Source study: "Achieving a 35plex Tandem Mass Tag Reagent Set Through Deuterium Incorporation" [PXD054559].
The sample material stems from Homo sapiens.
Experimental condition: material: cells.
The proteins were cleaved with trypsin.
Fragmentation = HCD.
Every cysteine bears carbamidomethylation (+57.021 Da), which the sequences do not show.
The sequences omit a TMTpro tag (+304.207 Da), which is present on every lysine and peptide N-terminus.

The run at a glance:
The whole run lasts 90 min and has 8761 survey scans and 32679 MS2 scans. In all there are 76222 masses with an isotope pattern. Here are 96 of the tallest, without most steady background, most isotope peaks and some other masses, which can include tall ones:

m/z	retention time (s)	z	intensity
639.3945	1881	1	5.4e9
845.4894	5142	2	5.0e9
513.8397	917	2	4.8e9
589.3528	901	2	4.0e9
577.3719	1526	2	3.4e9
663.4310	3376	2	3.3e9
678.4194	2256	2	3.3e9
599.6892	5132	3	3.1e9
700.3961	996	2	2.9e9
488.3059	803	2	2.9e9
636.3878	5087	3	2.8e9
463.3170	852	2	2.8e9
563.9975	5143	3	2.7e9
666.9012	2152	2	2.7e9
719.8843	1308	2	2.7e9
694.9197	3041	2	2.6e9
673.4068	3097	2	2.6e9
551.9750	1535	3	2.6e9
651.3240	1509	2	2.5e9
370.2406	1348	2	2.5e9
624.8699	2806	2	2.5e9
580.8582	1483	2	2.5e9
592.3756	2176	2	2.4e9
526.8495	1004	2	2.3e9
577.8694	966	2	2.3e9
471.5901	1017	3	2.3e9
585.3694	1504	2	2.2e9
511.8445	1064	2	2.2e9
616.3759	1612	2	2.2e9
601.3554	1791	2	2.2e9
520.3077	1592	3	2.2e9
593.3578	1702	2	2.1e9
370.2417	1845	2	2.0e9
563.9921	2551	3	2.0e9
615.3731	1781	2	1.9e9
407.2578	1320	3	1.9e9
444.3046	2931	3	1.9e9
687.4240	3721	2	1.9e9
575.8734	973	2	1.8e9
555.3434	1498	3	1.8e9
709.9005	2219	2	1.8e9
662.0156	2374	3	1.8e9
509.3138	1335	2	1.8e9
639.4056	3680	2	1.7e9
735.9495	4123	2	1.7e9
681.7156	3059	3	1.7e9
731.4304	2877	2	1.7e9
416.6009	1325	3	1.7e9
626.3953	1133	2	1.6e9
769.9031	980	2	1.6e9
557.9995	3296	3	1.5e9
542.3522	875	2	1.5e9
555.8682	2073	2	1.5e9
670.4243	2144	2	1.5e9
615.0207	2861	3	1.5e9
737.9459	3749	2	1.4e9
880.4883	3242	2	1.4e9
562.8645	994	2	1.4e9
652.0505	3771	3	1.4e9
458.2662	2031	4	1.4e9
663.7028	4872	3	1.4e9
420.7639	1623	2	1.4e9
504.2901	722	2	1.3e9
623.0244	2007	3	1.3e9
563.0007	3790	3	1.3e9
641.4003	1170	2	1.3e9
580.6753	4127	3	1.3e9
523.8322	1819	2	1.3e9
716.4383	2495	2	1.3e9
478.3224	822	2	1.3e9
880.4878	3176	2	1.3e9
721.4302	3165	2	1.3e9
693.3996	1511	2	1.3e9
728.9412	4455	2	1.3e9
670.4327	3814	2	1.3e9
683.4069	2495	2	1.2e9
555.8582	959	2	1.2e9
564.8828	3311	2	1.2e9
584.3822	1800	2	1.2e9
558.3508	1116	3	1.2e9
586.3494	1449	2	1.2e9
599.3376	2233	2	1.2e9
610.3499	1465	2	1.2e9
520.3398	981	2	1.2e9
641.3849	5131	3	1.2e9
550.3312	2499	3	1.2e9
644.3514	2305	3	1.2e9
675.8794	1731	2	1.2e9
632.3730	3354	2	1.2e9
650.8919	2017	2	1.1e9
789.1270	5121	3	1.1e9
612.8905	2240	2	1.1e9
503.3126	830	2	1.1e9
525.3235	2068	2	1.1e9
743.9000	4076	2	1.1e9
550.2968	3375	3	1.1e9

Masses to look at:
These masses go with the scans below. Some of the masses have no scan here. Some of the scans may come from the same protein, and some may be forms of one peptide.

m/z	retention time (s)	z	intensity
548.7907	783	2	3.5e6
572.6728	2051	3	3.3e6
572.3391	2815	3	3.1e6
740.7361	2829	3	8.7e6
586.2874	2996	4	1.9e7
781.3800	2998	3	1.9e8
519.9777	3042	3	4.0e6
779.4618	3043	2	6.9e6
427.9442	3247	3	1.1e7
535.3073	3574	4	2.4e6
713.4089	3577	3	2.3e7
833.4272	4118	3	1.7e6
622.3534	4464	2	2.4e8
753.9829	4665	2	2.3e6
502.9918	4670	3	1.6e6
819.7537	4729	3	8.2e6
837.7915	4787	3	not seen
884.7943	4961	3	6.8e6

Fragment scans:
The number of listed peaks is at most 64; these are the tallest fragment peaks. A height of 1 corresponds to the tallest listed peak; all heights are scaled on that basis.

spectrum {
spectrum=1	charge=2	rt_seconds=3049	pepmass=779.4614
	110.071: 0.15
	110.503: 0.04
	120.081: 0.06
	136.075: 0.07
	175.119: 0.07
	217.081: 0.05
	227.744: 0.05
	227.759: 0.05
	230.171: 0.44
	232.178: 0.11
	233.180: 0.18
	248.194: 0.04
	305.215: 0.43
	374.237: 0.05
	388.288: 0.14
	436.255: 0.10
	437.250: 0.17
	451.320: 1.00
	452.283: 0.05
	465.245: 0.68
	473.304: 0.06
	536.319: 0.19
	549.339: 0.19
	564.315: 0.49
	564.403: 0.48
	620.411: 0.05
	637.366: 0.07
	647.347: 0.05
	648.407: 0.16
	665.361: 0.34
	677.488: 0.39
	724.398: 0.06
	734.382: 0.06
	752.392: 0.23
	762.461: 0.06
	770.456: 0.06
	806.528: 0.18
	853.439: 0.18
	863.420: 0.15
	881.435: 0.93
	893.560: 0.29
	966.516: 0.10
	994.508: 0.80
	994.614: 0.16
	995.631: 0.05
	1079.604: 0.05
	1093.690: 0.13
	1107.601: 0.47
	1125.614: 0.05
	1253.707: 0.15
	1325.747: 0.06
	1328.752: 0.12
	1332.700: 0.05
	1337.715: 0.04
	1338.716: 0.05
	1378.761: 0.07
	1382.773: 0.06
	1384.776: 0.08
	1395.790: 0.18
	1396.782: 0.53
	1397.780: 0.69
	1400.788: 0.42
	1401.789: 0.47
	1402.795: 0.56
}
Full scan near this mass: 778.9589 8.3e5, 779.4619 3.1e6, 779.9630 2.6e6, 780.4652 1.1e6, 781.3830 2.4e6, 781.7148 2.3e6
Peak assignments: 451.320 = y_1+, 881.435 = b_5+, 994.508 = b_6+, 465.245 = b_1+, 564.315 = b_2+, 564.403 = y_2+, 1107.601 = b_7+, 305.215 = tag ion, 677.488 = y_3+, 665.361 = b_3+, 893.560 = y_5+, 752.392 = b_4+, 536.319 = a_2+, 806.528 = y_4+, 853.439 = a_5+, 437.250 = a_1+, 994.614 = y_6+, 863.420 = b_5-H2O+, 1093.690 = y_7+, 637.366 = a_3+, 770.456 = parent-H2O++, 734.382 = b_4-H2O+, 724.398 = a_4+, 217.081 = int SE, 647.347 = b_3-H2O+, 1079.604 = a_7+
Peptide candidates:
1) CVTSELLK | 0.99
From: Eukaryotic translation initiation factor 3 subunit G (EIF3G, O75821)

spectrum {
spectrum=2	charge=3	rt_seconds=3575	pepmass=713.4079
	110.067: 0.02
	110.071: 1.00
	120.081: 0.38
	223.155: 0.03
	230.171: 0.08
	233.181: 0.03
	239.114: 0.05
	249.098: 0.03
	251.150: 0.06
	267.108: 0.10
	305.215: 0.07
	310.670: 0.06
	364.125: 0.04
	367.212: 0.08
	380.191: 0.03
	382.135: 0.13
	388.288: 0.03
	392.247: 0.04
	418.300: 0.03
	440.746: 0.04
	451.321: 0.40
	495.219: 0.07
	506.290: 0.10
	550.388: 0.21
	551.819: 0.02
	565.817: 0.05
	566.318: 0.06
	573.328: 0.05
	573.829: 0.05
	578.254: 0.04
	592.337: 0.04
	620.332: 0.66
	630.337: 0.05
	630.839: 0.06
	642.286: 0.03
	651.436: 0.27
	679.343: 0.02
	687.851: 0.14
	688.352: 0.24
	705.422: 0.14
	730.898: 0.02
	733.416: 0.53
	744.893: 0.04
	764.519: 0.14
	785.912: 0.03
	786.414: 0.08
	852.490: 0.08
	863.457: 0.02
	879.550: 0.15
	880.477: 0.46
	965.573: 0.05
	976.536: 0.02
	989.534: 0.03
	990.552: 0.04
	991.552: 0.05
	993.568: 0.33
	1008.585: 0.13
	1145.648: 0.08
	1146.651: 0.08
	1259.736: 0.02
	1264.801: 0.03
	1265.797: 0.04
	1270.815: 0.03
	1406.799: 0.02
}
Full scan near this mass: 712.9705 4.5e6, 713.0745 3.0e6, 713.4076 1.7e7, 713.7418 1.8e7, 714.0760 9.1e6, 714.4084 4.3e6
Peak assignments: 110.071 = imm H, 620.332 = b_3+, 733.416 = b_4+, 880.477 = b_5+, 451.321 = y_1+, 120.081 = imm F, 993.568 = b_6+, 651.436 = y_3+, 550.388 = y_2+, 879.550 = y_5+, 705.422 = a_4+, 687.851 = b_9++, 764.519 = y_4+, 1008.585 = y_6+, 382.135 = int HED, 267.108 = int HE, 506.290 = b_2+, 852.490 = a_5+, 1146.651 = y_7+ M+1, 1145.648 = y_7+, 305.215 = tag ion, 495.219 = int LHED, 630.839 = b_8++ M+1, 566.318 = b_7++ M+1, 251.150 = int LH, 573.829 = y_7++ M+1, 565.817 = b_7++, 965.573 = a_6+, 630.337 = b_8++, 573.328 = y_7++, 239.114 = int HE-CO, 364.125 = int HED-H2O, 392.247 = b_1+, 592.337 = a_3+, 249.098 = int HE-H2O, 785.912 = b_11-H2O++, 223.155 = int LH-CO, 380.191 = int LHE, 863.457 = b_5-NH3+, 679.343 = b_9-NH3++, 976.536 = b_6-NH3+
Peptide candidates:
1) SNNIFLHEDLTVK | 0.99
From: Serine/threonine-protein kinase B-raf (BRAF, P15056)

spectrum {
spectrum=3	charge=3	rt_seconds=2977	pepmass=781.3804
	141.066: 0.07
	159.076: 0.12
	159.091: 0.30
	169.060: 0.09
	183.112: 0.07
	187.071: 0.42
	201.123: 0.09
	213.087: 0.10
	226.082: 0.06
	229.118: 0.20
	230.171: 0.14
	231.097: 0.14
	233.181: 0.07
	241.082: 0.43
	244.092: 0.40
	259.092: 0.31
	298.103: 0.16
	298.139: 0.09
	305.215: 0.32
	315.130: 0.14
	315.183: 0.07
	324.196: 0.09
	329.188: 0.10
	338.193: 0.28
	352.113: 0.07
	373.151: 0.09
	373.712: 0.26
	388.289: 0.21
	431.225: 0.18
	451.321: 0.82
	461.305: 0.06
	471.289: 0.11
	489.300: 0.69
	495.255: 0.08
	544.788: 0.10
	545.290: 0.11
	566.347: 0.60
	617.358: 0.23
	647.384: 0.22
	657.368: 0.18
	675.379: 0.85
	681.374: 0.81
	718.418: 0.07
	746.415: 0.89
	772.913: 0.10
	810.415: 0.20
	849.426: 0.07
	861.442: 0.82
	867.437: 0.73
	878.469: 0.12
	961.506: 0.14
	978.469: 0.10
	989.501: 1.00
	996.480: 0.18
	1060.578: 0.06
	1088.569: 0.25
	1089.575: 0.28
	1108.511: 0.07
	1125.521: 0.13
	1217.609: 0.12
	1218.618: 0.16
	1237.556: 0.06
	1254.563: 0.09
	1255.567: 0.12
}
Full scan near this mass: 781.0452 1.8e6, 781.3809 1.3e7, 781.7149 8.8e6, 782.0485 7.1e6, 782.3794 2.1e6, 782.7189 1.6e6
Peak assignments: 989.501 = b_6+, 746.415 = b_4+, 675.379 = b_3+, 451.321 = y_1+, 861.442 = b_5+, 681.374 = y_3+, 867.437 = y_5+, 489.300 = b_2+, 566.347 = y_2+, 241.082 = int EE-H2O, 187.071 = int AD, 244.092 = int DQ, 305.215 = tag ion, 259.092 = int EE, 159.091 = imm W, 1089.575 = b_7+ M+1, 1088.569 = b_7+, 647.384 = a_3+, 229.118 = int VE, 810.415 = y_4+, 657.368 = b_3-H2O+, 996.480 = y_6+, 1218.618 = b_8+ M+1, 961.506 = a_6+, 315.130 = int ADQ, 231.097 = int EE-CO, 1125.521 = y_7+, 159.076 = int AD-CO, 1217.609 = b_8+, 1255.567 = y_8+ M+1, 471.289 = b_2-H2O+, 978.469 = y_6-H2O+, 373.151 = int WAD, 1254.563 = y_8+, 201.123 = int VE-CO, 849.426 = y_5-H2O+, 718.418 = a_4+, 1060.578 = a_7+, 461.305 = a_2+
Peptide candidates:
1) PSWADQVEEEGEDDK | 0.99
From: Eukaryotic translation initiation factor 3 subunit G (EIF3G, O75821)

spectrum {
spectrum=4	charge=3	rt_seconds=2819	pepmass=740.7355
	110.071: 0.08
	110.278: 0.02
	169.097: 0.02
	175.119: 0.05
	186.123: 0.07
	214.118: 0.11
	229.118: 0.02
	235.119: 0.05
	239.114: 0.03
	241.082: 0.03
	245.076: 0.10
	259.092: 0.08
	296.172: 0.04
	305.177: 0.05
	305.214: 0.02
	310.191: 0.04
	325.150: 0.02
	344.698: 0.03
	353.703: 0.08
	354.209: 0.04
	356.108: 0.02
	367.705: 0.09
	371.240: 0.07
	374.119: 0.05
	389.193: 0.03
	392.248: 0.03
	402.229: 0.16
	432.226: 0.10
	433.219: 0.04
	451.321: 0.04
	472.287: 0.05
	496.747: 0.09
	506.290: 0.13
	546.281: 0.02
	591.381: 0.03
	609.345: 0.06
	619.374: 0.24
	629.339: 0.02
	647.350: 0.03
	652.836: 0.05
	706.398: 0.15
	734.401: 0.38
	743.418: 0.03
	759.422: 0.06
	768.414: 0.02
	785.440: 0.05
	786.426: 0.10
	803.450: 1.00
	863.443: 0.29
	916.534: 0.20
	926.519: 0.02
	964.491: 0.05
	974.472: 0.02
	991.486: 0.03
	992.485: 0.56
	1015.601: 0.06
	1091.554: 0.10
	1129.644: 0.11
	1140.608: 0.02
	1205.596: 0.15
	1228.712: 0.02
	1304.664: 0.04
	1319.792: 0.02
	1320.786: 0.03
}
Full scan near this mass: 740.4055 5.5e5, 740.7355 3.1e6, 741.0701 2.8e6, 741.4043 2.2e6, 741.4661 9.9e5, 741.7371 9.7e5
Peak assignments: 803.450 = y_7+, 992.485 = b_6+, 734.401 = b_4+, 863.443 = b_5+, 619.374 = b_3+, 916.534 = y_8+, 402.229 = y_7++, 706.398 = y_6+, 1205.596 = b_8+, 506.290 = b_2+, 214.118 = int VN, 1129.644 = y_10+, 1091.554 = b_7+, 786.426 = y_7-NH3+, 245.076 = int DE, 110.071 = imm H, 259.092 = int EE, 353.703 = y_6++, 186.123 = y_3++, 371.240 = y_3+, 609.345 = y_5+, 1015.601 = y_9+, 472.287 = y_4+, 785.440 = y_7-H2O+, 175.119 = y_1+, 964.491 = a_6+, 374.119 = int DEE, 305.177 = y_5++, 235.119 = int PH, 354.209 = y_3-NH3+, 433.219 = int PPHT, 1304.664 = b_9+, 296.172 = y_5-H2O++, 241.082 = int EE-H2O, 392.248 = b_1+, 591.381 = a_3+, 344.698 = y_6-H2O++, 239.114 = int HT, 974.472 = b_6-H2O+, 305.214 = tag ion, 629.339 = int PPHTPV, 229.118 = int LD, 1228.712 = y_11+, 356.108 = int DEE-H2O
Peptide candidates:
1) SNLDEEVNVIPPHTPVR | 0.99
From: Retinoblastoma-associated protein (RB1, P06400)

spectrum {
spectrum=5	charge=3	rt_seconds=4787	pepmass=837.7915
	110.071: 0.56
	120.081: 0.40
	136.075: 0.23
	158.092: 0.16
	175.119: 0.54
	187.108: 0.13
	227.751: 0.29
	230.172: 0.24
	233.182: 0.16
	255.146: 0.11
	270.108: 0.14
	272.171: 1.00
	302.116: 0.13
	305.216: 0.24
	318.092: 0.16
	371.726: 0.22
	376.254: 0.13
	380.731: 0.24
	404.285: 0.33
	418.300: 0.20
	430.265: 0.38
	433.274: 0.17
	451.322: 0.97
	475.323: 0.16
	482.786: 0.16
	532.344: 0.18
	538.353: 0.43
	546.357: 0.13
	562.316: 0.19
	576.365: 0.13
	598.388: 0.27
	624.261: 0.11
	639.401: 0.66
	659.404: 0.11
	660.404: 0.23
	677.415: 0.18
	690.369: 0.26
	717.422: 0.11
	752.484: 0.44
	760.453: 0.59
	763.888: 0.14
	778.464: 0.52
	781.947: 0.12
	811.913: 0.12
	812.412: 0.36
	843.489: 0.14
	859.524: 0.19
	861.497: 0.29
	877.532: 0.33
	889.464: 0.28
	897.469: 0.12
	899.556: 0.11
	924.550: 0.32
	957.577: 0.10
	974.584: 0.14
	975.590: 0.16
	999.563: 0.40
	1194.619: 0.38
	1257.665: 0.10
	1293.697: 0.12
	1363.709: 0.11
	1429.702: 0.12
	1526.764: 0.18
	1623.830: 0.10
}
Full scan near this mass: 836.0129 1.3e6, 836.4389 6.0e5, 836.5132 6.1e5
Peak assignments: 451.322 = y_1+, 639.401 = y_3+, 760.453 = b_5-H2O+, 778.464 = b_5+, 752.484 = y_4+, 538.353 = y_2+, 120.081 = imm F, 1194.619 = b_9+, 404.285 = b_1+, 877.532 = b_6+, 305.216 = tag ion, 859.524 = b_6-H2O+, 677.415 = b_4+, 475.323 = b_2+, 318.092 = int SDD, 576.365 = b_3+, 1293.697 = b_10+, 659.404 = b_4-H2O+, 899.556 = y_5+
Peptide candidates:
1) VATTTVSDDVSMTFITSK | 0.99
From: Eukaryotic translation initiation factor 3 subunit G (EIF3G, O75821)

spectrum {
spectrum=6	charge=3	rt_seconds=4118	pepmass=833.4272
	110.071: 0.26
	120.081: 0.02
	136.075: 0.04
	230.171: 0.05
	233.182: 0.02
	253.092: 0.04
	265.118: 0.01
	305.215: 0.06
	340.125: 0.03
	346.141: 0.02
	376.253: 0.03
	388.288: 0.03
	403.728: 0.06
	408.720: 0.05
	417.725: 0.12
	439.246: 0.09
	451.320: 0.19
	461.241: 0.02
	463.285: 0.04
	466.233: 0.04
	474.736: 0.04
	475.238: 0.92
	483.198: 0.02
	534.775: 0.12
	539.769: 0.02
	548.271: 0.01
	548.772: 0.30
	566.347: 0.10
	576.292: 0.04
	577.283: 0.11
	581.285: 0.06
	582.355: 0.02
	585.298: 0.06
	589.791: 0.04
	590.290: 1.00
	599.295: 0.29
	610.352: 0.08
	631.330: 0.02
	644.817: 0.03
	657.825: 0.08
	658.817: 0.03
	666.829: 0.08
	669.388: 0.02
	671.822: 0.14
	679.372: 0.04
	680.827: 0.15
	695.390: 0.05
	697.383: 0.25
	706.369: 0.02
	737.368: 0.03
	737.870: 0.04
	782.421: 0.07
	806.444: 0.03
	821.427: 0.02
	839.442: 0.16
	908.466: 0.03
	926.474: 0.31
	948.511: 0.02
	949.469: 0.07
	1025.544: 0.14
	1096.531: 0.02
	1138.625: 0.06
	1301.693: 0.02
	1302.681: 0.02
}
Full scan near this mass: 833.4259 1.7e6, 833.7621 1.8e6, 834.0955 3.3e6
Peak assignments: 590.290 = b_8-H2O++, 475.238 = b_6++, 926.474 = y_6+, 548.772 = b_7++, 599.295 = b_8++, 110.071 = imm H, 697.383 = b_4+, 451.320 = y_1+, 839.442 = y_5+, 680.827 = b_9++, 1025.544 = y_7+, 671.822 = b_9-H2O++, 417.725 = b_5++, 566.347 = y_2+, 610.352 = b_3+, 782.421 = y_4+, 949.469 = b_6+, 305.215 = tag ion, 1138.625 = y_8+, 695.390 = y_3+, 408.720 = b_5-H2O++, 136.075 = imm Y, 463.285 = b_2+, 679.372 = b_4-H2O+, 253.092 = int HD, 466.233 = b_6-H2O++, 737.870 = b_10++ M+1, 737.368 = b_10++, 376.253 = b_1+, 908.466 = y_6-H2O+, 340.125 = int SHD, 120.081 = imm F, 669.388 = a_4+, 582.355 = a_3+, 539.769 = b_7-H2O++, 1096.531 = b_7+, 1301.693 = y_9+, 821.427 = y_5-H2O+, 265.118 = int TY
Peptide candidates:
1) ASFSHDFTYLVSGSEDK | 0.99
From: WD repeat-containing protein 44 (WDR44, Q5JSH3)

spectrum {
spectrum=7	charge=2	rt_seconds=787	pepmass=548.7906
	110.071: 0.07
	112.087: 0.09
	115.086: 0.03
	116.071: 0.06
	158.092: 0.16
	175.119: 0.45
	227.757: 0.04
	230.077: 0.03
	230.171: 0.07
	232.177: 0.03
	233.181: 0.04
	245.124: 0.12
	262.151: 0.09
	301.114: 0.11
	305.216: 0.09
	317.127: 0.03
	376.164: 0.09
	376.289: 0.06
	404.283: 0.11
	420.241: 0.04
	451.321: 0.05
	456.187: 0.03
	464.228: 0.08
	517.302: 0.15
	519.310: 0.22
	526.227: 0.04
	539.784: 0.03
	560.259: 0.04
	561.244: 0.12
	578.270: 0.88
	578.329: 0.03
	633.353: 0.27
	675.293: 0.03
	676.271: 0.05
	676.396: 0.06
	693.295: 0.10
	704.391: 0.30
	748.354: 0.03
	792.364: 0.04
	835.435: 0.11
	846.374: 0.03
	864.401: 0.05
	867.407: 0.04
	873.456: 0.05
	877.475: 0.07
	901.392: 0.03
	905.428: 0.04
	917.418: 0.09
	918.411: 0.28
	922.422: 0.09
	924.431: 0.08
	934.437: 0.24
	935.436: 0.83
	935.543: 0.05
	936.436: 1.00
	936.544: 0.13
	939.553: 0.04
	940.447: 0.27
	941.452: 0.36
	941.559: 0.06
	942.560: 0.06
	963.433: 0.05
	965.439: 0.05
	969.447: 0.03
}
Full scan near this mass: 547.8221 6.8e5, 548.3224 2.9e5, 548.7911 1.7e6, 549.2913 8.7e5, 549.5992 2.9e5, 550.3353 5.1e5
Peak assignments: 578.270 = y_5+, 175.119 = y_1+, 704.391 = b_4+, 633.353 = b_3+, 519.310 = b_2+, 158.092 = y_1-NH3+, 561.244 = y_5-NH3+, 245.124 = y_2-NH3+, 404.283 = b_1+, 835.435 = b_5+, 301.114 = int DNA, 693.295 = y_6+, 112.087 = imm R-NH3, 305.216 = tag ion, 262.151 = y_2+, 376.164 = y_3-NH3+, 464.228 = y_4+, 676.396 = a_4+, 376.289 = a_1+, 676.271 = y_6-NH3+, 560.259 = y_5-H2O+, 905.428 = b_6-NH3+, 539.784 = parent-H2O++, 317.127 = int NAM, 675.293 = y_6-H2O+
Peptide candidates:
1) VDNAMSR | 0.99
From: Retinoblastoma-associated protein (RB1, P06400)

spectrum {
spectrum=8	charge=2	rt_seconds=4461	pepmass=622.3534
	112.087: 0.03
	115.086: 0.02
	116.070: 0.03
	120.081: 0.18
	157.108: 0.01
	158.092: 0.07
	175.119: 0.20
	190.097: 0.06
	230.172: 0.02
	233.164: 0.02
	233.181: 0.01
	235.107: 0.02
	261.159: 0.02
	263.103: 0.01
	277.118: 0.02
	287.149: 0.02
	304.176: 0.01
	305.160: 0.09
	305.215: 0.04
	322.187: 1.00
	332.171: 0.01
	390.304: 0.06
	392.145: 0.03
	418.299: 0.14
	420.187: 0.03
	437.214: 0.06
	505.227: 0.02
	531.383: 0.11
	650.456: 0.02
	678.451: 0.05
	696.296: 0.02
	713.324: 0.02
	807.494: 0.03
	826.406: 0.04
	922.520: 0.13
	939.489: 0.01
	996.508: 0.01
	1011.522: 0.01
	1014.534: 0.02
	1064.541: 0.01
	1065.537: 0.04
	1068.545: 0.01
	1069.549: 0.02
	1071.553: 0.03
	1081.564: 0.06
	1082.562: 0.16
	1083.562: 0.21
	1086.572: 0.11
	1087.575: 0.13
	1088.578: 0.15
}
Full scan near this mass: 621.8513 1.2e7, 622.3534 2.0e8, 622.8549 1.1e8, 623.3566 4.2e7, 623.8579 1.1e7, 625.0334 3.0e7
Peak assignments: 322.187 = y_2+, 175.119 = y_1+, 120.081 = imm F, 418.299 = b_1+, 922.520 = b_5+, 531.383 = b_2+, 305.160 = y_2-NH3+, 158.092 = y_1-NH3+, 390.304 = a_1+, 437.214 = y_3+, 678.451 = b_3+, 305.215 = tag ion, 826.406 = y_6+, 392.145 = int FED, 807.494 = b_4+, 112.087 = imm R-NH3, 420.187 = y_3-NH3+, 713.324 = y_5+, 261.159 = int LF, 235.107 = int DF-CO, 505.227 = int LFED, 233.164 = int LF-CO, 696.296 = y_5-NH3+, 650.456 = a_3+, 277.118 = int FE, 304.176 = y_2-H2O+, 263.103 = int DF, 157.108 = y_1-H2O+
Peptide candidates:
1) ILFEDFR | 0.99
From: Prolyl 3-hydroxylase OGFOD1 (OGFOD1, Q8N543)

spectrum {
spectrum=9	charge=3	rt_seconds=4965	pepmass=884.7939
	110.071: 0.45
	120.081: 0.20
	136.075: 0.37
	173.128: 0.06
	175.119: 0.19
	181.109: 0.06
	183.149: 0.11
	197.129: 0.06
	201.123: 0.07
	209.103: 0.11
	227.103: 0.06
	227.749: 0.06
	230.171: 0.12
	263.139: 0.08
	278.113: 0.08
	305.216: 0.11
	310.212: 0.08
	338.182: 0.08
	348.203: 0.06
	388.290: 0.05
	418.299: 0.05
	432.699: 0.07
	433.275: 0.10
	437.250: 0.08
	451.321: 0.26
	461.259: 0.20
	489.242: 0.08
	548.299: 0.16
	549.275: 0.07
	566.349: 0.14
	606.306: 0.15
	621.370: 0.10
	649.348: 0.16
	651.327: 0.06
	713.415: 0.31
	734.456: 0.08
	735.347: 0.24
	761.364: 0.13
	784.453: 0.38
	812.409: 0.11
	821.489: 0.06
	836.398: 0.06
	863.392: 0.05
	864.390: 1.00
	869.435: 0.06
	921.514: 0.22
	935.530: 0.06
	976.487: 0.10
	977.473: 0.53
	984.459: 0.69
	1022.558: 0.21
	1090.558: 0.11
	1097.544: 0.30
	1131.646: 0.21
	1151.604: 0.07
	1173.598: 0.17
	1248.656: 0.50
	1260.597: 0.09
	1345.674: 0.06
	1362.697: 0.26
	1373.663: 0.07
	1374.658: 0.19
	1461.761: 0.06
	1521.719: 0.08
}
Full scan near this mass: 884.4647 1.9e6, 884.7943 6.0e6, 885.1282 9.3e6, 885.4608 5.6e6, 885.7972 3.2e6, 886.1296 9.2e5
Peak assignments: 864.390 = b_5+, 977.473 = b_6+, 1248.656 = y_11+, 136.075 = imm Y, 1362.697 = y_12+, 735.347 = b_4+, 1022.558 = y_9+, 175.119 = y_1+, 1173.598 = b_8-H2O+, 606.306 = b_3+, 1090.558 = b_7+, 305.216 = tag ion, 621.370 = y_5+, 437.250 = y_3+, 338.182 = y_2+, 263.139 = int VY, 734.456 = y_6+, 1151.604 = y_10+, 201.123 = int TV, 836.398 = a_5+, 1461.761 = y_13+, 821.489 = y_7+, 227.103 = int PE, 1345.674 = y_12-NH3+, 173.128 = int TV-CO, 935.530 = y_8+
Peptide candidates:
1) GEDEELLTVNPESNSLALVYR | 0.99
From: Prolyl 3-hydroxylase OGFOD1 (OGFOD1, Q8N543)

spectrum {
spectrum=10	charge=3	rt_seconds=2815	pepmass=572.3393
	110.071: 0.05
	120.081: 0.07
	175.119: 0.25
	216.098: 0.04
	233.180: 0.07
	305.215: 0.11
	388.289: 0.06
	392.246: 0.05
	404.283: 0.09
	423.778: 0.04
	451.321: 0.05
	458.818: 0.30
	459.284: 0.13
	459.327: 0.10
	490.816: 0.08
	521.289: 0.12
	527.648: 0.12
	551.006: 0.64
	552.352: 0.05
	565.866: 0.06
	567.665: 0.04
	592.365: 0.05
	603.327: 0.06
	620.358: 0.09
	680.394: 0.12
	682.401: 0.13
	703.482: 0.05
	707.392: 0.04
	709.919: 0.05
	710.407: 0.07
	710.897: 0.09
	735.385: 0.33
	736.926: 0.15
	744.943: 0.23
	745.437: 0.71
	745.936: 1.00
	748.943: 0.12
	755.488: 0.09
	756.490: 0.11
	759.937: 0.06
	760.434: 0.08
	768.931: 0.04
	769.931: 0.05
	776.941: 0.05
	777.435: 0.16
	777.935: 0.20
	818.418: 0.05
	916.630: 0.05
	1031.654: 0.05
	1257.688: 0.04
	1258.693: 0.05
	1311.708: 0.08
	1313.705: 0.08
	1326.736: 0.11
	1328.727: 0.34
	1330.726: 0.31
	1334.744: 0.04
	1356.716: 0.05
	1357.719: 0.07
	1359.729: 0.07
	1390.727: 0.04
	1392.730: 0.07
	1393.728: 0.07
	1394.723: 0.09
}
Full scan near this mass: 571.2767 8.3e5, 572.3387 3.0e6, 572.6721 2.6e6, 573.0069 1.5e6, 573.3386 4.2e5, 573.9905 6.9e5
Peak assignments: 551.006 = parent-CH4SO+++, 735.385 = b_4+, 458.818 = y_5-CH4SO++, 175.119 = y_1+, 521.289 = b_2+, 305.215 = tag ion, 620.358 = b_3+, 490.816 = y_5++, 1031.654 = y_6-CH4SO+, 392.246 = b_1+, 818.418 = b_5-CH4SO+, 916.630 = y_5-CH4SO+, 592.365 = a_3+, 703.482 = y_3-NH3+, 707.392 = a_4+
Peptide candidates:
1) SEVDM[Oxidation]LKIR | 0.90
From: Annexin A2 (ANXA2, P07355) (or a close relative)

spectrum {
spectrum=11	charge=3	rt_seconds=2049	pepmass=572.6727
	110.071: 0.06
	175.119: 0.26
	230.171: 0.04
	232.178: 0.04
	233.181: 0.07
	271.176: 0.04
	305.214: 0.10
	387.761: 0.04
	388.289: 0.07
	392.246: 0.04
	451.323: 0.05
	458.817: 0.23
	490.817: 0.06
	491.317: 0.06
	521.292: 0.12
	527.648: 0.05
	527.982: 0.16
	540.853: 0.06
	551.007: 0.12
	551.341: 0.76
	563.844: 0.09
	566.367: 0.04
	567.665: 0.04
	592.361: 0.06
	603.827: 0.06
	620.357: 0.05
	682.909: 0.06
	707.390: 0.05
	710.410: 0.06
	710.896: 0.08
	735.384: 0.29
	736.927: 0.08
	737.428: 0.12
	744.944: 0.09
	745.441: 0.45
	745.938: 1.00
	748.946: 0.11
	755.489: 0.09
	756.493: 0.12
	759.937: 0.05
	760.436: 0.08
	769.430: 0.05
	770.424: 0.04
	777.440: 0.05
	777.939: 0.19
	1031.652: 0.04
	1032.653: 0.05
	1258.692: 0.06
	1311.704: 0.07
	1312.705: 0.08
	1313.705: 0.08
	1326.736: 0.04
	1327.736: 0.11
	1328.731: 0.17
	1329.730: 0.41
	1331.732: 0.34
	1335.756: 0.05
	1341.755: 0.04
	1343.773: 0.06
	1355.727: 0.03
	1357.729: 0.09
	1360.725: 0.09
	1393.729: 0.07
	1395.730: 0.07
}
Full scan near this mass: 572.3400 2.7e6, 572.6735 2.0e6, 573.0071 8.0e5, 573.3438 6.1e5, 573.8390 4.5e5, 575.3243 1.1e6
Peak assignments: 551.341 = parent-CH4SO+++ M+1, 735.384 = b_4+, 175.119 = y_1+, 458.817 = y_5-CH4SO++, 551.007 = parent-CH4SO+++, 521.292 = b_2+, 305.214 = tag ion, 491.317 = y_5++ M+1, 592.361 = a_3+, 490.817 = y_5++, 620.357 = b_3+, 707.390 = a_4+, 1032.653 = y_6-CH4SO+ M+1, 392.246 = b_1+, 1031.652 = y_6-CH4SO+, 271.176 = y_2-NH3+
Peptide candidates:
1) SEVDM[Oxidation]LKIR picked at isotope +1 | 0.60
2) other | 0.40
From: Annexin A2 (ANXA2, P07355) (or a close relative), if the peptide is right

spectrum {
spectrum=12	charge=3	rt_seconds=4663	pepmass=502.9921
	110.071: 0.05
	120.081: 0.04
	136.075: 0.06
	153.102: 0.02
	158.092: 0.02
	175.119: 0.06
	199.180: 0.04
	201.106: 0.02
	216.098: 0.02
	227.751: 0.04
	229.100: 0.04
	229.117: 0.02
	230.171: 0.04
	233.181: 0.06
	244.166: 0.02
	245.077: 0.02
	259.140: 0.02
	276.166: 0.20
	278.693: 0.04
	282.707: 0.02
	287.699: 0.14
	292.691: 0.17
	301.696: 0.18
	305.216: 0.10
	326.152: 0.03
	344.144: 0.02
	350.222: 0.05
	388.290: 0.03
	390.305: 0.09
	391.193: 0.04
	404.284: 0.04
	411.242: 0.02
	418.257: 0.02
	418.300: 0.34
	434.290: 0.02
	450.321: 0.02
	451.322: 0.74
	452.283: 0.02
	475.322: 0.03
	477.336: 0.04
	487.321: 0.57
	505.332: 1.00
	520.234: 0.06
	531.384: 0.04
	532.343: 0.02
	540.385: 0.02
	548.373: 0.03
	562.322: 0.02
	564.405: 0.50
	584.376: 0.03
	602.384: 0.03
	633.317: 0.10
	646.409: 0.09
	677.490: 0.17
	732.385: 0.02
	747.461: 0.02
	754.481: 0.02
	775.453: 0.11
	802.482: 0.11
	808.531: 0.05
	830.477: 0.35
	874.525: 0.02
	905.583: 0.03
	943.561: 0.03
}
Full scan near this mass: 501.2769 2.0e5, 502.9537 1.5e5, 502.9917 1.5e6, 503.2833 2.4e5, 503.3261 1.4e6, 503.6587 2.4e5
Peak assignments: 505.332 = b_2+, 451.322 = y_1+, 487.321 = b_2-H2O+, 564.405 = y_2+, 830.477 = b_5+, 418.300 = b_1+, 677.490 = y_3+, 802.482 = a_5+, 305.216 = tag ion, 390.305 = a_1+, 808.531 = y_4+, 477.336 = a_2+, 229.100 = int PM, 943.561 = b_6+, 602.384 = b_3+, 905.583 = y_5+, 584.376 = b_3-H2O+, 326.152 = int PPM, 201.106 = int PM-CO, 434.290 = y_1-NH3+, 282.707 = y_2++
Peptide candidates:
1) LSPPMLLK | 0.99
From: Retinoblastoma-associated protein (RB1, P06400)

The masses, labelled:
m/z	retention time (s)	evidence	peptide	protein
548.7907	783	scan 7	VDNAMSR	RB1
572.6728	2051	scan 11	SEVDM[Oxidation]LKIR picked at isotope +1 (uncertain)	ANXA2 (or a close relative), if the peptide is right
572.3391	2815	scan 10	SEVDM[Oxidation]LKIR	ANXA2 (or a close relative)
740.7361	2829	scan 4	SNLDEEVNVIPPHTPVR	RB1
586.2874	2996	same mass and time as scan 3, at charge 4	PSWADQVEEEGEDDK	EIF3G
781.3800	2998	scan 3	PSWADQVEEEGEDDK	EIF3G
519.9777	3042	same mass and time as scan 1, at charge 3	CVTSELLK	EIF3G
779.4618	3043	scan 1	CVTSELLK	EIF3G
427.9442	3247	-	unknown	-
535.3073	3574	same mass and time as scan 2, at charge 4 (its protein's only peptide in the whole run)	SNNIFLHEDLTVK	BRAF (rests on one peptide)
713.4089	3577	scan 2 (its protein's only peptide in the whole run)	SNNIFLHEDLTVK	BRAF (rests on one peptide)
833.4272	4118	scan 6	ASFSHDFTYLVSGSEDK	WDR44
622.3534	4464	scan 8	ILFEDFR	OGFOD1
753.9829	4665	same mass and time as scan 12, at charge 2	LSPPMLLK	RB1
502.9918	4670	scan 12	LSPPMLLK	RB1
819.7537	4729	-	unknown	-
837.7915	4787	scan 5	VATTTVSDDVSMTFITSK	EIF3G
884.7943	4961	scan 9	GEDEELLTVNPESNSLALVYR	OGFOD1

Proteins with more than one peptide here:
- Scans 1, 3 and 5: 3 peptides of Eukaryotic translation initiation factor 3 subunit G (EIF3G, O75821). These scans cover residues 10-32 and 117-134 of its 320 residues.
- Scans 4, 7 and 12: 3 peptides of Retinoblastoma-associated protein (RB1, P06400). These scans cover residues 144-150, 229-236 and 360-376 of its 928 residues.
- Scans 8 and 9: 2 peptides of Prolyl 3-hydroxylase OGFOD1 (OGFOD1, Q8N543). These scans cover residues 118-124 and 485-505 of its 542 residues.